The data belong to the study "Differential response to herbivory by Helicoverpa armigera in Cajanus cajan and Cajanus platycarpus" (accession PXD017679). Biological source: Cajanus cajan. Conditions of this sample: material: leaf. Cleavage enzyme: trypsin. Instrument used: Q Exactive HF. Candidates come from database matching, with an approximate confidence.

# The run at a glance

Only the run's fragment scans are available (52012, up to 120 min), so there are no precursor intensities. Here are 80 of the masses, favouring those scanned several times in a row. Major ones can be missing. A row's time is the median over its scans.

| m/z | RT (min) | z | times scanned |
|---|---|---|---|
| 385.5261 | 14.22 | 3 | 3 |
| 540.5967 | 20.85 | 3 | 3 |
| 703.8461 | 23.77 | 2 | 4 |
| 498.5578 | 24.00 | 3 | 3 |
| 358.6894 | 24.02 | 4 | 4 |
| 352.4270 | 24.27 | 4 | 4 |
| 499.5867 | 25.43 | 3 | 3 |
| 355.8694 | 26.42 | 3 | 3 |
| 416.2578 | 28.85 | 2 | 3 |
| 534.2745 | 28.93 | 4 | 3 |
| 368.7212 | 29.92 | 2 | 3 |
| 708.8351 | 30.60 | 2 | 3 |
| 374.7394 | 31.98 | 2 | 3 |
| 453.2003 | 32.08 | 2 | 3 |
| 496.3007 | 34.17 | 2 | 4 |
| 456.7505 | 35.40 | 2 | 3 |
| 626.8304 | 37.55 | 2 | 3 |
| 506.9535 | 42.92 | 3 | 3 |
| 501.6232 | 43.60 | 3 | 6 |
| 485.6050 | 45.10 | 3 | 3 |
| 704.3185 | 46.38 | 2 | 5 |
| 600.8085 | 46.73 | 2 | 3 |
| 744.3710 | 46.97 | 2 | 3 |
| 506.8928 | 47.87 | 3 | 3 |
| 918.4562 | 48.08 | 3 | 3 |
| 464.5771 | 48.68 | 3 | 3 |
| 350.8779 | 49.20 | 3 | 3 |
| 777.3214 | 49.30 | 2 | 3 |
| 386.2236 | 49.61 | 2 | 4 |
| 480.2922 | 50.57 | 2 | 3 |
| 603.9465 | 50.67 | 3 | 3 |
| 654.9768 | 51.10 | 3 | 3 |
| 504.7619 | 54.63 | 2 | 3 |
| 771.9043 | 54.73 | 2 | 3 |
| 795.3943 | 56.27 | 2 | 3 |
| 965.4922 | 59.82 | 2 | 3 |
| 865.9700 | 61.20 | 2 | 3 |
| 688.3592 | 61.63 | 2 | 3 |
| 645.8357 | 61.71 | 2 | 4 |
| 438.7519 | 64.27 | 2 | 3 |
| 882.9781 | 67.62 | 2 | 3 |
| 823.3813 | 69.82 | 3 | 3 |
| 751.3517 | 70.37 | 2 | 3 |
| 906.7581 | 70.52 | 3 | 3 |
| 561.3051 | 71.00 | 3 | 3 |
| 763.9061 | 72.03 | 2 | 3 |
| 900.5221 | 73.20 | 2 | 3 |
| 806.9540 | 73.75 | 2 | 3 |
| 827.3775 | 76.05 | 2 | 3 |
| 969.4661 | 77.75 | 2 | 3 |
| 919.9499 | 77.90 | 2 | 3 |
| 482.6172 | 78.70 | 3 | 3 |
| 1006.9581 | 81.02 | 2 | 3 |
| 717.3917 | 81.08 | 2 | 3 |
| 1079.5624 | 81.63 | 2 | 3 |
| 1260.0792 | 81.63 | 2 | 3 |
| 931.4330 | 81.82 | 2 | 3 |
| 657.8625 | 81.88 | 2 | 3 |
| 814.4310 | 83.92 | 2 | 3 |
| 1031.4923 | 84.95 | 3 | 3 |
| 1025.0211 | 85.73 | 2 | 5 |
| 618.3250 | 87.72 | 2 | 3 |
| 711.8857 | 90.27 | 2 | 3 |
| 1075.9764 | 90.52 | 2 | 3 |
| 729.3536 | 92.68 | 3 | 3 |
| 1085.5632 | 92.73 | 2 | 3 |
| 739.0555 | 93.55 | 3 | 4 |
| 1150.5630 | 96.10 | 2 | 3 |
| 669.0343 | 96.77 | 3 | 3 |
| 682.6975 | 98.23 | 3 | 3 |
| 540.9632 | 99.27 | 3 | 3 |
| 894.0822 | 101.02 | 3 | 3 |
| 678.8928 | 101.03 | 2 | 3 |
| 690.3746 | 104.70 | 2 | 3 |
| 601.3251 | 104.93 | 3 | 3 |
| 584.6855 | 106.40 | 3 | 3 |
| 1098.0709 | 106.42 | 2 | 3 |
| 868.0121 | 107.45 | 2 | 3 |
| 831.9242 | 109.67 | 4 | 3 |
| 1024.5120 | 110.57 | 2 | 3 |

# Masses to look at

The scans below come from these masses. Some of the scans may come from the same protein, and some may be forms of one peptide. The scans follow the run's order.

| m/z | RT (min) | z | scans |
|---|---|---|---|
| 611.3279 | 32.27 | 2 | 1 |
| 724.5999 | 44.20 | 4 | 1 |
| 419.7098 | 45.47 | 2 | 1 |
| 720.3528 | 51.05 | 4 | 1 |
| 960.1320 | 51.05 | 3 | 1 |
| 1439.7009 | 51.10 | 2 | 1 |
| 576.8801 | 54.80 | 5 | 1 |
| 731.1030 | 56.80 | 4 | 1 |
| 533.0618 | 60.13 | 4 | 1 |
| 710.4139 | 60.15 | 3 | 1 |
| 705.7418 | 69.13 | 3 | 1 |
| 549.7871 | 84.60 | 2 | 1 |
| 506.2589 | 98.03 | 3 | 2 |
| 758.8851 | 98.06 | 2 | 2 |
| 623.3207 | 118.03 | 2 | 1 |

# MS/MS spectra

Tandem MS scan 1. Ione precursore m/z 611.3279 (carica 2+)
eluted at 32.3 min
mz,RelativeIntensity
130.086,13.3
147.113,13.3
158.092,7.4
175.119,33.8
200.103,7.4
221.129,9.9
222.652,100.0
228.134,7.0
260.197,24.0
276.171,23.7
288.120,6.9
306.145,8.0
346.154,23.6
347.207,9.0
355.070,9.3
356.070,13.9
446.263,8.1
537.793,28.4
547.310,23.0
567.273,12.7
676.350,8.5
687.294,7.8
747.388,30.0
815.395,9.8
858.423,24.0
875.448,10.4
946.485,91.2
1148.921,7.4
Candidates, best first:
  FKAQAETGEIK - 99%
Identified fragments: 946.485 = y9, 747.388 = y7, 537.793 = y10^2+, 858.423 = y8-NH3, 260.197 = y2, 276.171 = b2, 547.310 = y5, 130.086 = y1-NH3, 147.113 = y1, 875.448 = y8, 347.207 = b3, 676.350 = y6, 446.263 = y4, 200.103 = internal AQ, 288.120 = internal ETG

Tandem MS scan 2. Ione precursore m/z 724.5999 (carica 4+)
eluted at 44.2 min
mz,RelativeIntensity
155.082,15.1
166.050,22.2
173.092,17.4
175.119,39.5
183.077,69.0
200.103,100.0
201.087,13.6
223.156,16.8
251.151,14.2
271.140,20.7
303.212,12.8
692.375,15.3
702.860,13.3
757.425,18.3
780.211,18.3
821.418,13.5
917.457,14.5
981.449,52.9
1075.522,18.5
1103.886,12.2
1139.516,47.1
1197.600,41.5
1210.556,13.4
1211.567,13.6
Candidates, best first:
  AQAETGEIKGHYLNATAGTC(+57.02)EEM(+15.99)IKR with an M+1 precursor - 90%
Identified fragments: 200.103 = b2, 183.077 = b2-NH3, 981.449 = y7, 1139.516 = y9, 175.119 = y1, 271.140 = b3, 1075.522 = y9-CH4SO, 757.425 = y6-CH4SO, 173.092 = internal AT, 692.375 = y5, 155.082 = internal AT-H2O, 917.457 = y7-CH4SO, 201.087 = internal AE, 1211.567 = y10 13C, 821.418 = y6, 1210.556 = y10, 303.212 = y2

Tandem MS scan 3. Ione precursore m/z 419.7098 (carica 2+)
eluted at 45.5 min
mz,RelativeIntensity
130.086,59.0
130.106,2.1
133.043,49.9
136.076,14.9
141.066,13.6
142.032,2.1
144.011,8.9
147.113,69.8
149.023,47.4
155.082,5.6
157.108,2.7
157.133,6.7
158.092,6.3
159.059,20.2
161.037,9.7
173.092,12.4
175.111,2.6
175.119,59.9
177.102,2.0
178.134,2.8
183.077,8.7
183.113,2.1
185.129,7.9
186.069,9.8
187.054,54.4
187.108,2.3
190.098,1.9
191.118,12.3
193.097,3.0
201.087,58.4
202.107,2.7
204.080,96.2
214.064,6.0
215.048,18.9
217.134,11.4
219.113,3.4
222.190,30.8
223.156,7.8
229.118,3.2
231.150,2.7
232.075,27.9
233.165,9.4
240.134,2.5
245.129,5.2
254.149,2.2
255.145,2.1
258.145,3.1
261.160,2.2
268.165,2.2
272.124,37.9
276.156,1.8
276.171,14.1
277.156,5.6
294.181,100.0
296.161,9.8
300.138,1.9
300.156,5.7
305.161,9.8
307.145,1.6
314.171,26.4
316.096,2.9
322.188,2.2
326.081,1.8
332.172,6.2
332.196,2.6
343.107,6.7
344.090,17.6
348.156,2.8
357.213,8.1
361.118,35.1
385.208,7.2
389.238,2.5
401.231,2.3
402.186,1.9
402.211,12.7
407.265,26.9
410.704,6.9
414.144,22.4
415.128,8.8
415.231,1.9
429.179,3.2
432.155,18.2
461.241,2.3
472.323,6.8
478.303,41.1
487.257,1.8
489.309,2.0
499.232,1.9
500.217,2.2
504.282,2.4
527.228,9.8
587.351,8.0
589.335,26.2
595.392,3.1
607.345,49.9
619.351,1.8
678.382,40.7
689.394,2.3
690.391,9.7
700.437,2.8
Candidates, best first:
  C(+57.02)AEALFK - 99%
Identified fragments: 294.181 = y2, 204.080 = a2, 147.113 = y1, 130.086 = y1-NH3, 201.087 = internal AE, 133.043 = a1, 607.345 = y5, 478.303 = y4, 678.382 = y6, 272.124 = internal AEA, 361.118 = b3, 232.075 = b2, 407.265 = y3, 314.171 = internal EAL, 589.335 = y5-H2O, 414.144 = b4-H2O, 432.155 = b4, 276.171 = y2-H2O, 173.092 = internal AE-CO, 296.161 = internal EAL-H2O, 527.228 = b5-H2O, 233.165 = internal LF-CO, 183.077 = internal AE-H2O, 185.129 = internal AL, 385.208 = internal AEAL, 410.704 = precursor-H2O^2+, 157.133 = internal AL-CO, 343.107 = b3-H2O, 214.064 = b2-H2O, 277.156 = y2-NH3, 332.196 = internal ALF, 461.241 = internal EALF, 261.160 = internal LF

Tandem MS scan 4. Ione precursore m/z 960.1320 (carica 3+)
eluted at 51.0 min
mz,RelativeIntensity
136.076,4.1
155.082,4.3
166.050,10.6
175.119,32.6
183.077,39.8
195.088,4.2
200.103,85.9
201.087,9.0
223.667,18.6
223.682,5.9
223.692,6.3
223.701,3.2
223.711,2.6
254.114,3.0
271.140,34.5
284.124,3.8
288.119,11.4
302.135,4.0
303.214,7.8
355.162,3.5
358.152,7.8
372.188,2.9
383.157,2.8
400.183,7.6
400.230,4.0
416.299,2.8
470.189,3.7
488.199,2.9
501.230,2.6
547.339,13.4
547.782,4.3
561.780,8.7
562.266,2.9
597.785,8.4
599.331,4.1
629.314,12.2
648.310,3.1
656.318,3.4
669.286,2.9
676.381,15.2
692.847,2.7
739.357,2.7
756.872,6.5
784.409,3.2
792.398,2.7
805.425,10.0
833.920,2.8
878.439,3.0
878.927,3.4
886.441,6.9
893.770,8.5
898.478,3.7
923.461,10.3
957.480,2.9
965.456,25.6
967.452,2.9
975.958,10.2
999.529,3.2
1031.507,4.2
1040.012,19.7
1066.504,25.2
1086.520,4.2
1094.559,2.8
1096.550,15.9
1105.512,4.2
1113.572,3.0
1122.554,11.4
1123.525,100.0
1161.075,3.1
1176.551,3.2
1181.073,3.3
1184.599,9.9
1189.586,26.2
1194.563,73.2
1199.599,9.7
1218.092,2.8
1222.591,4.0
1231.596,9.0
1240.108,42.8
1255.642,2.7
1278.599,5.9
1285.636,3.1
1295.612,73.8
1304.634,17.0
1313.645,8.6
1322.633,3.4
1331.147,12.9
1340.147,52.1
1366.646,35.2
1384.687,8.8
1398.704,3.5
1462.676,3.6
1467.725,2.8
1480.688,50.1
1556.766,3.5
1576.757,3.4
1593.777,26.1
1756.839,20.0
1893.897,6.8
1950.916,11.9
Candidates, best first:
  AQAETGEIKGHYLNATAGTC(+57.02)EEMIKR - 99%
Identified fragments: 1123.525 = y9, 200.103 = b2, 1295.612 = y11, 1194.563 = y10, 1340.147 = y24^2+, 1480.688 = y13, 1240.108 = y22^2+, 183.077 = b2-NH3, 1366.646 = y12, 271.140 = b3, 175.119 = y1, 1189.586 = y21^2+, 1593.777 = y14, 965.456 = y7, 1066.504 = y8, 1756.839 = y15, 1040.012 = y18^2+, 1304.634 = y23^2+, 1096.550 = y19^2+, 676.381 = y5, 547.339 = y4, 1331.147 = y24-H2O^2+, 1950.916 = y17, 1122.554 = b11, 288.119 = internal ETG, 975.958 = y17^2+, 805.425 = y6, 1231.596 = y22-NH3^2+, 201.087 = internal AE, 561.780 = b11^2+, 893.770 = y24^3+, 597.785 = y10^2+, 358.152 = internal GHY, 303.214 = y2, 400.183 = b4, 1893.897 = y16, 756.872 = b14^2+, 1031.507 = y18-NH3^2+, 195.088 = internal GH, 136.076 = Imm-Y, 302.135 = internal AET, 284.124 = internal AET-H2O, 1462.676 = y13-H2O, 1398.704 = b13, 878.927 = y15^2+, 1576.757 = y14-NH3, 1181.073 = y21-NH3^2+, 1176.551 = y10-H2O, 648.310 = y11^2+, 1161.075 = y20^2+, 254.114 = b3-NH3, 878.439 = b17^2+, 669.286 = b7-H2O, 967.452 = y17-NH3^2+, 562.266 = y9^2+, 957.480 = b19^2+, 372.188 = a4, 833.920 = b16-H2O^2+, 1094.559 = a11, 416.299 = y3, 383.157 = b4-NH3, 792.398 = b15^2+, 501.230 = b5

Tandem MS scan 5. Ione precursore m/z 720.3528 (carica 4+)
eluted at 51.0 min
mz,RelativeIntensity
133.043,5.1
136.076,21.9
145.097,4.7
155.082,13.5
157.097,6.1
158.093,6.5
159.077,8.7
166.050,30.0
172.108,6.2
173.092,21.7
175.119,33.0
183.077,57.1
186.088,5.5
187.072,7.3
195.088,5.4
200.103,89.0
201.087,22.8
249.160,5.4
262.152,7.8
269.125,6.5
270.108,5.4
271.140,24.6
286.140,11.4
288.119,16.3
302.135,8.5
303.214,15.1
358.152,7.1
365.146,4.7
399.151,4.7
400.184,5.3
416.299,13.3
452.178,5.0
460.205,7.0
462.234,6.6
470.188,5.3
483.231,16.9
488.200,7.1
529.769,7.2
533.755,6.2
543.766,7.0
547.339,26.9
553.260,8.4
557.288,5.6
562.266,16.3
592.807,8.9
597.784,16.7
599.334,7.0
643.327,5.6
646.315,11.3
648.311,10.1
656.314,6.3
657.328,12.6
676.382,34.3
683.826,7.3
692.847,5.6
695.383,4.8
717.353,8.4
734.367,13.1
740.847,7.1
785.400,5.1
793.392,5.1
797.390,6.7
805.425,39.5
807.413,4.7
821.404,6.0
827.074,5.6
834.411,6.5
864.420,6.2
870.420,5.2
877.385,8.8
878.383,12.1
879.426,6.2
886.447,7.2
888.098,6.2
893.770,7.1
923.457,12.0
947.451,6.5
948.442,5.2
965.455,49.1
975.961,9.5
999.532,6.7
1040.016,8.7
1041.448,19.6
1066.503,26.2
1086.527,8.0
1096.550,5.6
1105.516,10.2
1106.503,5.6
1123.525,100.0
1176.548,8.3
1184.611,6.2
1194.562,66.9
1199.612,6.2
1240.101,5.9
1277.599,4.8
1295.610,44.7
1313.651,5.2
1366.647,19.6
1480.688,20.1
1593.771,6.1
Same neutral mass as scan 4, at another charge and at about the same time. Recurring here: scan 4's y12, y13, y14, y17^2+, y18^2+, y19^2+, y22^2+ and y24^3+.
Candidates, best first:
  AQAETGEIKGHYLNATAGTC(+57.02)EEMIKR - 99%
Identified fragments: 1123.525 = y9, 200.103 = b2, 1194.562 = y10, 183.077 = b2-NH3, 965.455 = y7, 1295.610 = y11, 805.425 = y6, 676.382 = y5, 175.119 = y1, 547.339 = y4, 1066.503 = y8, 271.140 = b3, 201.087 = internal AE, 136.076 = Imm-Y, 173.092 = internal AT, 1480.688 = y13, 1366.647 = y12, 483.231 = y7^2+, 597.784 = y10^2+, 288.119 = internal ETG, 562.266 = y9^2+, 303.214 = y2, 155.082 = internal AT-H2O, 416.299 = y3, 648.311 = y11^2+, 975.961 = y17^2+, 159.077 = internal TG, 1040.016 = y18^2+, 302.135 = internal AET, 1176.548 = y10-H2O, 683.826 = y12^2+, 187.072 = internal GE, 358.152 = internal GHY, 740.847 = y13^2+, 893.770 = y24^3+, 797.390 = y14^2+, 462.234 = internal YLNA, 158.093 = y1-NH3, 834.411 = b16-NH3^2+, 947.451 = y16^2+, 172.108 = a2, 533.755 = y8^2+, 1593.771 = y14, 1240.101 = y22^2+, 1106.503 = y9-NH3, 1096.550 = y19^2+, 827.074 = y22^3+, 186.088 = internal NA, 195.088 = internal GH, 270.108 = internal ETG-H2O, 400.184 = b4, 133.043 = Imm-C(cam), 793.392 = y21^3+, 1277.599 = y11-H2O, 145.097 = internal AT-CO
Probably mixed in: GVEIYC(+57.02)APTADSR, charge 2, m/z 719.84; its peaks: 157.097 = b2, 262.152 = y2, 286.140 = b3, 646.315 = y6, 717.353 = y7, 877.385 = y8

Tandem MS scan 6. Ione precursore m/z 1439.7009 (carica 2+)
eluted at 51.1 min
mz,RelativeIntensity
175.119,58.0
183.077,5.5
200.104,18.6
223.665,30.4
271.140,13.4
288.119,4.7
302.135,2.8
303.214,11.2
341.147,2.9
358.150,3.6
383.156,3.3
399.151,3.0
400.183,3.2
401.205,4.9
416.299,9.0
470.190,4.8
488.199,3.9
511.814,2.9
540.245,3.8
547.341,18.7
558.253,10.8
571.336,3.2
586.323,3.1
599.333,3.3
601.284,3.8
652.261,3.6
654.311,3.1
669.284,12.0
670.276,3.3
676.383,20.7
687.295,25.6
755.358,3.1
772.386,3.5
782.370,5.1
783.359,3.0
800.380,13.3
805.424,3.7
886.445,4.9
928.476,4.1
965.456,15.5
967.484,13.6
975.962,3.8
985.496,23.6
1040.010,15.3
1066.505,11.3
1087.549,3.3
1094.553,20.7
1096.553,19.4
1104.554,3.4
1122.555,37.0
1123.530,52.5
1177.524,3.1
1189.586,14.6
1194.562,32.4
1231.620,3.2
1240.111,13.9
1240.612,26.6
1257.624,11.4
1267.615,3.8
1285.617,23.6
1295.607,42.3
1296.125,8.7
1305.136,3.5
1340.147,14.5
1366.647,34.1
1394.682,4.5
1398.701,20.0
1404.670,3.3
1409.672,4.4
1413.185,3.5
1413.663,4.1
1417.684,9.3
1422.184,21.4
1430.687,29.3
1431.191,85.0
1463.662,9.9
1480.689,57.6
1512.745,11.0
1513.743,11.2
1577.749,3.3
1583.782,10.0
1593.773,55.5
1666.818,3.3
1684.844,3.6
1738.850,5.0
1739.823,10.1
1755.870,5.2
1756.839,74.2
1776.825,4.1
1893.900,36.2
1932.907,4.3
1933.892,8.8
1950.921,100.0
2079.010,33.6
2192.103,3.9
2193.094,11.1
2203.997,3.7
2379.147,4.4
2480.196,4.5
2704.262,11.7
Same neutral mass as scan 5, in a different charge state and at about the same time. Shared peaks include scan 5's y11, y12, y13, y14, y17^2+, y18^2+, y19^2+ and y22^2+.
Candidates, best first:
  AQAETGEIKGHYLNATAGTC(+57.02)EEMIKR - 99%
Identified fragments: 1950.921 = y17, 1431.191 = precursor-NH3^2+, 1756.839 = y15, 175.119 = y1, 1480.689 = y13, 1593.773 = y14, 1123.530 = y9, 1295.607 = y11, 1122.555 = b11, 1893.900 = y16, 1366.647 = y12, 2079.010 = y18, 1194.562 = y10, 1430.687 = precursor-H2O^2+, 1240.612 = y22^2+ 13C, 687.295 = b7, 1285.617 = b12, 985.496 = b10, 676.383 = y5, 1398.701 = b13, 1096.553 = y19^2+, 547.341 = y4, 200.104 = b2, 965.456 = y7, 1040.010 = y18^2+, 1189.586 = y21^2+, 1340.147 = y24^2+, 1240.111 = y22^2+, 967.484 = b10-H2O, 271.140 = b3, 800.380 = b8, 669.284 = b7-H2O, 2704.262 = b25, 1257.624 = a12, 1066.505 = y8, 1513.743 = b14 13C, 303.214 = y2, 1512.745 = b14, 558.253 = b6, 1739.823 = y15-NH3, 1583.782 = b15, 1463.662 = y13-NH3, 416.299 = y3, 1933.892 = y17-NH3, 1296.125 = y23-NH3^2+, 183.077 = b2-NH3, 1755.870 = b17, 782.370 = b8-H2O, 1738.850 = b17-NH3, 401.205 = internal TGEI, 288.119 = internal ETG, 1932.907 = y17-H2O, 928.476 = b9, 2192.103 = y19, 540.245 = b6-H2O, 975.962 = y17^2+, 1267.615 = b12-H2O, 805.424 = y6, 358.150 = internal GHY, 1684.844 = b16, 772.386 = a8, 1104.554 = b11-H2O, 1666.818 = b16-H2O, 383.156 = b4-NH3, 1087.549 = y19-H2O^2+, 400.183 = b4, 783.359 = b8-NH3, 302.135 = internal AET

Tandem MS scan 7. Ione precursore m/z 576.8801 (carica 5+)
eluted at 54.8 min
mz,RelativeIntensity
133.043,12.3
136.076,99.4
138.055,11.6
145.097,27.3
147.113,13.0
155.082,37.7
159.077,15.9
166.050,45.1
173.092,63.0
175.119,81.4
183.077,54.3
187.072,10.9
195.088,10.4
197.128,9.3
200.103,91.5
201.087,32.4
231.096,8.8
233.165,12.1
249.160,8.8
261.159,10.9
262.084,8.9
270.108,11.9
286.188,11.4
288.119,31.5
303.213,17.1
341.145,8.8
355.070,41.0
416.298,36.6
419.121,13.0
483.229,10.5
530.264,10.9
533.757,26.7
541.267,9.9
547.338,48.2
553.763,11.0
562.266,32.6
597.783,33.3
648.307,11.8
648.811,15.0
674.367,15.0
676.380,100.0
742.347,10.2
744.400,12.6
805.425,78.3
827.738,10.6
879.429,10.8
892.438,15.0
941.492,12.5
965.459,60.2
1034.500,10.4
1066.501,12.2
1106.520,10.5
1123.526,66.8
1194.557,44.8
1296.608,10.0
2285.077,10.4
Candidates, best first:
  AQAETGEIKGHYLN(+0.98)ATAGTC(+57.02)EEMIKR with an M+1 precursor - 85%
Identified fragments: 676.380 = y5, 136.076 = Imm-Y, 200.103 = b2, 175.119 = y1, 805.425 = y6, 1123.526 = y9, 173.092 = internal AT, 965.459 = y7, 183.077 = b2-NH3, 547.338 = y4, 1194.557 = y10, 155.082 = internal AT-H2O, 416.298 = y3, 597.783 = y10^2+, 562.266 = y9^2+, 201.087 = internal AE, 288.119 = internal ETG, 145.097 = internal AT-CO, 533.757 = y8^2+, 303.213 = y2, 159.077 = internal TG, 648.811 = y11^2+ 13C, 419.121 = internal C(+57.02)EE, 133.043 = Imm-C(cam), 1066.501 = y8, 270.108 = internal ETG-H2O, 648.307 = y11^2+, 286.188 = y2-NH3, 187.072 = internal GE, 483.229 = y7^2+, 195.088 = internal GH, 1296.608 = y23-NH3^2+, 262.084 = internal TC(+57.02), 231.096 = internal ET

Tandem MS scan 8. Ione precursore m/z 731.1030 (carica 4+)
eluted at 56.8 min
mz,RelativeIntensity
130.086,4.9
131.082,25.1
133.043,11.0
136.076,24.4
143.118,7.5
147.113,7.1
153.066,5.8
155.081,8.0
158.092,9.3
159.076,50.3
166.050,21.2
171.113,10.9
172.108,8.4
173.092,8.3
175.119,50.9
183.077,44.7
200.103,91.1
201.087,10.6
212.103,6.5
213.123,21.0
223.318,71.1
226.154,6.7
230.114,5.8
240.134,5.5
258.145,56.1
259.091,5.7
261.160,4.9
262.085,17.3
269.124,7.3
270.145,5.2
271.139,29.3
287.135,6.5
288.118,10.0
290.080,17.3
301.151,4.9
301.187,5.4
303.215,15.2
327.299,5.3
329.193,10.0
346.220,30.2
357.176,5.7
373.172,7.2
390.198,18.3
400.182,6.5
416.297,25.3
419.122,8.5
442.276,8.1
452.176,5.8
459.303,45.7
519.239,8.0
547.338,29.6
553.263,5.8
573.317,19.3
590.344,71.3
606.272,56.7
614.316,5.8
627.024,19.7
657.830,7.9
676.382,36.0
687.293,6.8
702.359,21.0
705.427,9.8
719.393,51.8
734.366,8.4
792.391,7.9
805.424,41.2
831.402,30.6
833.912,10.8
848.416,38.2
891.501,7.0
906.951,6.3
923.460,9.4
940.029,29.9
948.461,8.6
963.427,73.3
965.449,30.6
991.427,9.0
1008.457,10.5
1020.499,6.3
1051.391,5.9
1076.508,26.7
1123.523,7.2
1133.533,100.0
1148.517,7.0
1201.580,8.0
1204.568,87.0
Candidates, best first: unknown

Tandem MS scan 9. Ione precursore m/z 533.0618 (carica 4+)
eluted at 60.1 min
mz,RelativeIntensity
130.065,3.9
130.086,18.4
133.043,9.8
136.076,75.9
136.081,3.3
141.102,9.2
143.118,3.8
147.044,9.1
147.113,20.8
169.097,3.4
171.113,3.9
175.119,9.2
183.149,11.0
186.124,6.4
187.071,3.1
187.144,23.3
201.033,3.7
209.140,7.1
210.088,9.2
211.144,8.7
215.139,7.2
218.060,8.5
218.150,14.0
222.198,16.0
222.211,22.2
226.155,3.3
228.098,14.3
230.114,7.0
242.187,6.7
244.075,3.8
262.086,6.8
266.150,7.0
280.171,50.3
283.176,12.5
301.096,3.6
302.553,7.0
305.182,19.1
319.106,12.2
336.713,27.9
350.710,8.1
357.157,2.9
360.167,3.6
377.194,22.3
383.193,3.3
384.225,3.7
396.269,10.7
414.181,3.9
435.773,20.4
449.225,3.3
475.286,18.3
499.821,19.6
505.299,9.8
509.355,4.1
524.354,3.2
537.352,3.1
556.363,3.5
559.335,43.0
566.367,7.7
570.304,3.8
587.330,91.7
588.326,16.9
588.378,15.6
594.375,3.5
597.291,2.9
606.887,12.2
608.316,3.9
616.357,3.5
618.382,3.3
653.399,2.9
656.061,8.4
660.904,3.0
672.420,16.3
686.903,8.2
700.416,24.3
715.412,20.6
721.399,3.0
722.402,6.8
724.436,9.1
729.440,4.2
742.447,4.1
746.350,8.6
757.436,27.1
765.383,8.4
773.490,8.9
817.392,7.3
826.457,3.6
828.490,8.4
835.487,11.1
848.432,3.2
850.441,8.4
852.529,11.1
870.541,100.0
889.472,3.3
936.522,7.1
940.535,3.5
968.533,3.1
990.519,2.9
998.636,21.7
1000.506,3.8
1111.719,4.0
Candidates, best first:
  YGRPLLGC(+57.02)TIKPK(+57.02)LGLSAK - 75%
Identified fragments: 870.541 = y8, 587.330 = b5, 136.076 = Imm-Y, 559.335 = a5, 757.436 = b7, 700.416 = b6, 187.144 = internal TI-CO, 377.194 = b3, 998.636 = y9, 147.113 = y1, 715.412 = y13^2+, 435.773 = y8^2+, 499.821 = y9^2+, 305.182 = y3, 130.086 = y1-NH3, 475.286 = y5, 672.420 = a6, 218.150 = y2, 283.176 = internal PK(+57.02), 606.887 = y11^2+, 319.106 = internal GC(+57.02)T, 852.529 = y8-H2O, 183.149 = internal PL-CO, 133.043 = Imm-C(cam), 773.490 = y7, 211.144 = internal PL, 218.060 = internal GC(+57.02), 828.490 = y15^2+, 656.061 = y18^3+, 686.903 = y12^2+, 350.710 = b6^2+, 566.367 = internal PK(+57.02)LGL, 215.139 = internal TI, 262.086 = internal C(+57.02)T, 242.187 = internal IK, 729.440 = a7, 1111.719 = y10, 171.113 = internal LG, 570.304 = b5-NH3, 244.075 = internal C(+57.02)T-H2O, 143.118 = internal LG-CO, 1000.506 = b9-H2O, 360.167 = b3-NH3, 301.096 = internal GC(+57.02)T-H2O, 556.363 = y10^2+, 226.155 = internal KP, 524.354 = internal IKPK(+57.02), 653.399 = internal PK(+57.02)LGLS

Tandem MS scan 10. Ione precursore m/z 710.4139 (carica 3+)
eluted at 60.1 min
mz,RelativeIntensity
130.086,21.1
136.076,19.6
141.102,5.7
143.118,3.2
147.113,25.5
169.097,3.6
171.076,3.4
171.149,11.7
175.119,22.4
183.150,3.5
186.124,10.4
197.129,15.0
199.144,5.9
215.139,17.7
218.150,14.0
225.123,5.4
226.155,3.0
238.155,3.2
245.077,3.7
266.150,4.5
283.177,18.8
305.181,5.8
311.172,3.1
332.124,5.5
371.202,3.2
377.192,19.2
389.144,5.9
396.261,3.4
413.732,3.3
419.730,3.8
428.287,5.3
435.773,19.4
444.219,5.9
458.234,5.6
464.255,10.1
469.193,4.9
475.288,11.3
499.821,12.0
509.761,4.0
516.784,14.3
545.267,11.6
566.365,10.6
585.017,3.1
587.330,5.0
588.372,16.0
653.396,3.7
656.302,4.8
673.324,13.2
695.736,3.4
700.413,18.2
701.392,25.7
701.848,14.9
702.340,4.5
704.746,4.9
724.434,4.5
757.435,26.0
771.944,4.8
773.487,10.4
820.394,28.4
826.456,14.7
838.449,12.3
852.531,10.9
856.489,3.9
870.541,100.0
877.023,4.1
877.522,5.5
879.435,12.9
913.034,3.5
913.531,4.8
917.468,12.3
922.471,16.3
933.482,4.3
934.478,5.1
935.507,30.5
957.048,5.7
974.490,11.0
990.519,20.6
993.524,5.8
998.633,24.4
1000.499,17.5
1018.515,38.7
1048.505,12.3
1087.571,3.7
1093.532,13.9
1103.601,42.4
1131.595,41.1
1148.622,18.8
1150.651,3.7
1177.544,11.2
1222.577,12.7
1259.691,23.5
Candidates, best first:
  YGRPLLGC(+57.02)TIKPK(+57.02)LGLSAK - 90%
Identified fragments: 870.541 = y8, 1103.601 = a10, 1131.595 = b10, 1018.515 = b9, 757.435 = b7, 147.113 = y1, 998.633 = y9, 1259.691 = b11, 130.086 = y1-NH3, 990.519 = a9, 136.076 = Imm-Y, 435.773 = y8^2+, 377.192 = b3, 283.177 = internal PK(+57.02), 700.413 = b6, 215.139 = internal TI, 1000.499 = b9-H2O, 588.372 = y6, 197.129 = internal TI-H2O, 218.150 = y2, 917.468 = b8, 499.821 = y9^2+, 475.288 = y5, 852.531 = y8-H2O, 566.365 = internal PK(+57.02)LGL, 773.487 = y7, 305.181 = y3, 877.522 = y16^2+ 13C, 587.330 = b5, 913.531 = b16^2+ 13C, 877.023 = y16^2+, 509.761 = b9^2+, 856.489 = b15^2+, 653.396 = internal PK(+57.02)LGLS, 913.034 = b16^2+, 396.261 = internal PK(+57.02)L, 585.017 = y16^3+, 226.155 = internal KP

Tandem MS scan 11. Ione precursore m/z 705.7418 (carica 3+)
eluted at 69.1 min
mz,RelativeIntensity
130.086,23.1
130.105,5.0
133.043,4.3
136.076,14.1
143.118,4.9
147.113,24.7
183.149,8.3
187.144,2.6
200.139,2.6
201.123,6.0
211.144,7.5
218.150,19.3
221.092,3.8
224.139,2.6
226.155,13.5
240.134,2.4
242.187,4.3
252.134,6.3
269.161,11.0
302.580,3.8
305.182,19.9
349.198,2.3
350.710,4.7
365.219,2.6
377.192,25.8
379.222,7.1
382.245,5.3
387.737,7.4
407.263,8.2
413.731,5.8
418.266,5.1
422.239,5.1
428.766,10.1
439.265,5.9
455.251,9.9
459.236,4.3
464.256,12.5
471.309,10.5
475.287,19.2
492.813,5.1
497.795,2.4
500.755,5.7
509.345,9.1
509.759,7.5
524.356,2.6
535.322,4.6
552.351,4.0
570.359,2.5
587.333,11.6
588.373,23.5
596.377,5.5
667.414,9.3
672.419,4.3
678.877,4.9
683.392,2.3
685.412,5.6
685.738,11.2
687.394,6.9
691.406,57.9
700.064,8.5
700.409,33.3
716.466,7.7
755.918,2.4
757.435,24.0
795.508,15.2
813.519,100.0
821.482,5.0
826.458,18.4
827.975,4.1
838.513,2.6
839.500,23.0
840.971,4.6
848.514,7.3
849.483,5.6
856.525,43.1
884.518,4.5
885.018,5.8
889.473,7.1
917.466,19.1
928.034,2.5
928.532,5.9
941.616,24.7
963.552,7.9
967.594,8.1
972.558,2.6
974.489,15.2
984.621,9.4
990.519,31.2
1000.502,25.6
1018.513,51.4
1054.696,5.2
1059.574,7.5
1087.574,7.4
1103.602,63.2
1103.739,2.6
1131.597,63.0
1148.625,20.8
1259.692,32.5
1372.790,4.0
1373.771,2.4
Against scan 10, this peptide measures about 14.02 Da lighter. The peaks in common include that scan's b9^2+, b10, b11, y1, y2, y3, y5 and y6. Shifted by that mass, divided by the ion's charge: scan 10's b15^2+ to 849.483, y8 to 856.525, y8^2+ to 428.766, y9 to 984.621, y9^2+ to 492.813.
Candidates, best first:
  YGRPLLGC(+57.02)TIKPK(+43.01)LGLSAK - 85%
Identified fragments: 1103.602 = a10, 1131.597 = b10, 1018.513 = b9, 856.525 = y8, 700.409 = b6, 1259.692 = b11, 990.519 = a9, 377.192 = b3, 1000.502 = b9-H2O, 147.113 = y1, 757.435 = b7, 588.373 = y6, 130.086 = y1-NH3, 839.500 = y8-NH3, 305.182 = y3, 218.150 = y2, 475.287 = y5, 917.466 = b8, 136.076 = Imm-Y, 226.155 = internal KP, 587.333 = b5, 269.161 = internal PK(+43.01), 428.766 = y8^2+, 984.621 = y9, 700.064 = precursor-NH3^3+, 183.149 = internal PL-CO, 967.594 = y9-NH3, 211.144 = internal PL, 509.759 = b9^2+, 379.222 = b7^2+, 889.473 = a8, 201.123 = y2-NH3, 439.265 = internal PK(+43.01)LG, 500.755 = b9-H2O^2+, 849.483 = b15^2+, 382.245 = internal PK(+43.01)L, 492.813 = y9^2+, 418.266 = y4, 821.482 = y15^2+, 678.877 = b12^2+, 350.710 = b6^2+, 840.971 = b15-NH3^2+, 133.043 = Imm-C(cam), 672.419 = a6, 242.187 = internal IK, 459.236 = b8^2+, 552.351 = internal PK(+43.01)LGL, 221.092 = b2, 200.139 = y2-H2O, 838.513 = y8-H2O, 570.359 = y6-H2O, 755.918 = b13-NH3^2+, 683.392 = b6-NH3, 349.198 = a3

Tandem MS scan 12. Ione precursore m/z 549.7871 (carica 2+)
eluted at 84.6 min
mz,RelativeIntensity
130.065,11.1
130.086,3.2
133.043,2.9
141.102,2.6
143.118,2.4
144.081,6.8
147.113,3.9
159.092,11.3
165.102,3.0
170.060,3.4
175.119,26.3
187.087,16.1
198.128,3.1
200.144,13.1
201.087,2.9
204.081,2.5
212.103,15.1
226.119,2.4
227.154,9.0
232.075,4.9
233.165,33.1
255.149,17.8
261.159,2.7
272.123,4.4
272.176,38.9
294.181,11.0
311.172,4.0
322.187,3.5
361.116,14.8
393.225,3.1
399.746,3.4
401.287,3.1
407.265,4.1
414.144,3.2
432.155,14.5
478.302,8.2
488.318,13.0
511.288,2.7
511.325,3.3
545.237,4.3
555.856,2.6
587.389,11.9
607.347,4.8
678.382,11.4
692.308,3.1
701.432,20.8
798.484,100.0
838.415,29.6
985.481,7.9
Against scan 3, this peptide measures about 260.15 Da heavier. Recurring here: scan 3's y1, y2, y3, y4, y5 and y6. Shifted by that mass: that scan's b4 to 692.308 (b6 here).
Candidates, best first:
  LFC(+57.02)AEALFK - 99%
Identified fragments: 233.165 = a2, 838.415 = y7, 361.116 = internal C(+57.02)AE, 432.155 = internal C(+57.02)AEA, 678.382 = y6, 294.181 = y2, 478.302 = y4, 985.481 = y8, 607.347 = y5, 272.123 = internal AEA, 407.265 = y3, 147.113 = y1, 130.086 = y1-NH3, 692.308 = b6, 133.043 = Imm-C(cam), 261.159 = b2

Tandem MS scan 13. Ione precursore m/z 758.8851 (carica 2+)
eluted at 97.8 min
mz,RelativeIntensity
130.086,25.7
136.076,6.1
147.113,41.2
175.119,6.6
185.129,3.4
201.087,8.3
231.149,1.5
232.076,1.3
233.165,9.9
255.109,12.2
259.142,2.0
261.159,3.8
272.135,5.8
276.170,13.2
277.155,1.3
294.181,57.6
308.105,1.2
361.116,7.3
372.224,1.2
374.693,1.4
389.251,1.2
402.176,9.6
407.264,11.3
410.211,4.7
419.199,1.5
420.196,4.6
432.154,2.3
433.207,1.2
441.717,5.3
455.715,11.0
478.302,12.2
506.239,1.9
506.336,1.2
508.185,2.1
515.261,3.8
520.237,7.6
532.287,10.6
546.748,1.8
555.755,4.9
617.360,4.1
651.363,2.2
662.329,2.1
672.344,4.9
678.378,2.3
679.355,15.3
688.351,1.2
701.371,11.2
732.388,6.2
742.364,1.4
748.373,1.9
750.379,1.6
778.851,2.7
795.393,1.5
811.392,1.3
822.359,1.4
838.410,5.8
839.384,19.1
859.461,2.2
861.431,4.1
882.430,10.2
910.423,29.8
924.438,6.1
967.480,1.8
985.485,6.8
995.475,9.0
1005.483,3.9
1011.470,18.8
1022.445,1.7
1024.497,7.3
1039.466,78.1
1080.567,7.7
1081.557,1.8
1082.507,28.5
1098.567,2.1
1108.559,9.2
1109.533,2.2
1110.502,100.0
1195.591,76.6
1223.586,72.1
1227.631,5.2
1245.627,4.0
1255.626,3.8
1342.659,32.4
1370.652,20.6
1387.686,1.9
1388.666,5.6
Compared with scan 12, this peptide measures about 418.20 Da heavier. Shared peaks include scan 12's y1, y2, y3, y4, y6, y7 and y8. Moved by the same mass: scan 12's b2 to 679.355 (b5 here), b6 to 1110.502 (b9 here).
Candidates, best first:
  DRFLFC(+57.02)AEALFK - 99%
Identified fragments: 1110.502 = b9, 1039.466 = b8, 1195.591 = a10, 1223.586 = b10, 294.181 = y2, 147.113 = y1, 1342.659 = a11, 910.423 = b7, 1082.507 = a9, 130.086 = y1-NH3, 1370.652 = b11, 839.384 = b6, 1011.470 = a8, 679.355 = b5, 276.170 = y2-H2O, 255.109 = b2-NH3, 478.302 = y4, 407.264 = y3, 701.371 = y11^2+, 455.715 = b7^2+, 532.287 = b4, 882.430 = a7, 233.165 = internal FL-CO, 402.176 = b3-NH3, 201.087 = internal AE, 520.237 = b8^2+, 361.116 = internal C(+57.02)AE, 985.485 = y8, 838.410 = y7, 272.135 = b2, 1227.631 = y10-H2O, 555.755 = b9^2+, 420.196 = b6^2+, 1245.627 = y10, 261.159 = internal FL, 515.261 = b4-NH3, 185.129 = internal AL, 678.378 = y6, 432.154 = internal C(+57.02)AEA, 651.363 = a5, 1098.567 = y9, 508.185 = internal FC(+57.02)AE, 662.329 = b5-NH3, 546.748 = b9-H2O^2+, 1022.445 = b8-NH3, 419.199 = b3, 822.359 = b6-NH3, 277.155 = y2-NH3, 232.076 = internal C(+57.02)A, 811.392 = a6, 389.251 = y3-H2O, 308.105 = internal FC(+57.02)

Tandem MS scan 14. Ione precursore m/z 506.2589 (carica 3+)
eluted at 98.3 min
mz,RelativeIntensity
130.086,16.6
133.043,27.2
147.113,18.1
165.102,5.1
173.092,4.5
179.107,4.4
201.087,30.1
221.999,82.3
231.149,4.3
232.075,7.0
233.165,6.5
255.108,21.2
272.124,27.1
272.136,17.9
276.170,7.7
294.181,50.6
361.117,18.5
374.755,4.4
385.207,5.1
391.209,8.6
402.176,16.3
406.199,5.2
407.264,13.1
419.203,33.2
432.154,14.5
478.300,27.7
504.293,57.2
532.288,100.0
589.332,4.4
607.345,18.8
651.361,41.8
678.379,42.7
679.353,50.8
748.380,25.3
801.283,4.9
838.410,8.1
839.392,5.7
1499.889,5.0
The same neutral mass as scan 13, in a different charge state and at about the same time. Recurring here: that scan's b5, b6, y1, y2, y3, y4, y6 and y7.
Candidates, best first:
  DRFLFC(+57.02)AEALFK - 99%
Identified fragments: 532.288 = b4, 504.293 = a4, 679.353 = b5, 294.181 = y2, 678.379 = y6, 651.361 = a5, 419.203 = b3, 201.087 = internal AE, 478.300 = y4, 133.043 = Imm-C(cam), 272.124 = internal AEA, 255.108 = b2-NH3, 607.345 = y5, 361.117 = internal C(+57.02)AE, 147.113 = y1, 272.136 = b2, 130.086 = y1-NH3, 402.176 = b3-NH3, 432.154 = internal C(+57.02)AEA, 407.264 = y3, 391.209 = a3, 838.410 = y7, 276.170 = y2-H2O, 232.075 = internal C(+57.02)A, 839.392 = b6, 385.207 = internal AEAL, 173.092 = internal AE-CO, 589.332 = y5-H2O

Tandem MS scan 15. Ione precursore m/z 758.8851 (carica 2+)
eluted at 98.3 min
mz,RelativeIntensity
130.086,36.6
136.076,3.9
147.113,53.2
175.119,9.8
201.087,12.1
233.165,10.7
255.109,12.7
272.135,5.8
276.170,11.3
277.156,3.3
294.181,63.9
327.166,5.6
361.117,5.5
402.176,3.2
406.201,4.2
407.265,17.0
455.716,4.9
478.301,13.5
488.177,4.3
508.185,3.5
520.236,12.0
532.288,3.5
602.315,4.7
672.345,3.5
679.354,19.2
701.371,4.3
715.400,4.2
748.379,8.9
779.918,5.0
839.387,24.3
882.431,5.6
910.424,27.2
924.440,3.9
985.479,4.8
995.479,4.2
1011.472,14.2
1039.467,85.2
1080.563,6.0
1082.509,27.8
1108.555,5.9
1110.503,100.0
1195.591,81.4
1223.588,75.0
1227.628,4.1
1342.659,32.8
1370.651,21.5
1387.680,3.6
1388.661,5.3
The same precursor as scan 13. The peaks in common include that scan's b10, b11, y1, y2, y3, y4, y8 and y11^2+.
Candidates, best first:
  DRFLFC(+57.02)AEALFK - 99%
Identified fragments: 1110.503 = b9, 1039.467 = b8, 1195.591 = a10, 1223.588 = b10, 294.181 = y2, 147.113 = y1, 130.086 = y1-NH3, 1342.659 = a11, 1082.509 = a9, 910.424 = b7, 839.387 = b6, 1370.651 = b11, 679.354 = b5, 407.265 = y3, 1011.472 = a8, 478.301 = y4, 255.109 = b2-NH3, 201.087 = internal AE, 520.236 = b8^2+, 276.170 = y2-H2O, 1080.563 = y9-H2O, 272.135 = b2, 882.431 = a7, 361.117 = internal C(+57.02)AE, 455.716 = b7^2+, 985.479 = y8, 701.371 = y11^2+, 1227.628 = y10-H2O, 532.288 = b4, 508.185 = internal FC(+57.02)AE, 277.156 = y2-NH3, 402.176 = b3-NH3

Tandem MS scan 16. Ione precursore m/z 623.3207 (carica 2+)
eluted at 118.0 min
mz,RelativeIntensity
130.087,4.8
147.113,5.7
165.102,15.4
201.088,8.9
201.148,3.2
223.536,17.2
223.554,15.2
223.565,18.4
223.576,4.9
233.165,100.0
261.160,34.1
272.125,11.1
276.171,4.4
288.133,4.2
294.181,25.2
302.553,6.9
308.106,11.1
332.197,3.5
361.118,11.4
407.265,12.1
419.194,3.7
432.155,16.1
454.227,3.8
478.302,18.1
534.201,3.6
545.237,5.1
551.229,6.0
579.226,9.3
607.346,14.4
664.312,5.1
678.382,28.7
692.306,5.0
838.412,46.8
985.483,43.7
Relative to scan 12, this peptide measures about 147.07 Da heavier. The peaks in common include that scan's y1, y2, y3, y4, y5, y6, y7 and y8.
Candidates, best first:
  FLFC(+57.02)AEALFK - 99%
Identified fragments: 233.165 = a2, 838.412 = y7, 985.483 = y8, 261.160 = b2, 678.382 = y6, 294.181 = y2, 478.302 = y4, 432.155 = internal C(+57.02)AEA, 607.346 = y5, 407.265 = y3, 361.118 = internal C(+57.02)AE, 308.106 = internal FC(+57.02), 272.125 = internal AEA, 201.088 = internal AE, 147.113 = y1, 130.087 = y1-NH3, 276.171 = y2-H2O, 332.197 = internal ALF

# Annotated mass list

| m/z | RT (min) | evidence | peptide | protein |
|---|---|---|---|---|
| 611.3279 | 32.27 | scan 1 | FKAQAETGEIK | rbcL |
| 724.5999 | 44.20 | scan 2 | AQAETGEIKGHYLNATAGTC(+57.02)EEM(+15.99)IKR with an M+1 precursor | rbcL |
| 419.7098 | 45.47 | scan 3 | C(+57.02)AEALFK | rbcL |
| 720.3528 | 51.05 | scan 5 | AQAETGEIKGHYLNATAGTC(+57.02)EEMIKR | rbcL |
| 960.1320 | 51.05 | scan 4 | AQAETGEIKGHYLNATAGTC(+57.02)EEMIKR | rbcL |
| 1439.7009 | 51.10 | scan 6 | AQAETGEIKGHYLNATAGTC(+57.02)EEMIKR | rbcL |
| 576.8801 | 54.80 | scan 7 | AQAETGEIKGHYLN(+0.98)ATAGTC(+57.02)EEMIKR with an M+1 precursor | rbcL |
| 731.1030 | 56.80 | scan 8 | unknown | - |
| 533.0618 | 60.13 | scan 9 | YGRPLLGC(+57.02)TIKPK(+57.02)LGLSAK (uncertain) | rbcL, if the peptide is right |
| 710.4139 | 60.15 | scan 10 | YGRPLLGC(+57.02)TIKPK(+57.02)LGLSAK | rbcL |
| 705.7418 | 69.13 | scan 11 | YGRPLLGC(+57.02)TIKPK(+43.01)LGLSAK | rbcL |
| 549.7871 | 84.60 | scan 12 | LFC(+57.02)AEALFK | rbcL |
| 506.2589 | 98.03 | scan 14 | DRFLFC(+57.02)AEALFK | rbcL |
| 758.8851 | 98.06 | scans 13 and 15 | DRFLFC(+57.02)AEALFK | rbcL |
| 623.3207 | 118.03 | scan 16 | FLFC(+57.02)AEALFK | rbcL |

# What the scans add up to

- Scans 1, 2, 3, 4, 5, 6, 7, 10, 11, 12, 13, 14, 15 and 16: 7 peptides of Ribulose bisphosphate carboxylase large chain (rbcL, O63094). These scans cover residues 165-183 and 216-253 of its 473 residues. Scan 9 may belong here too.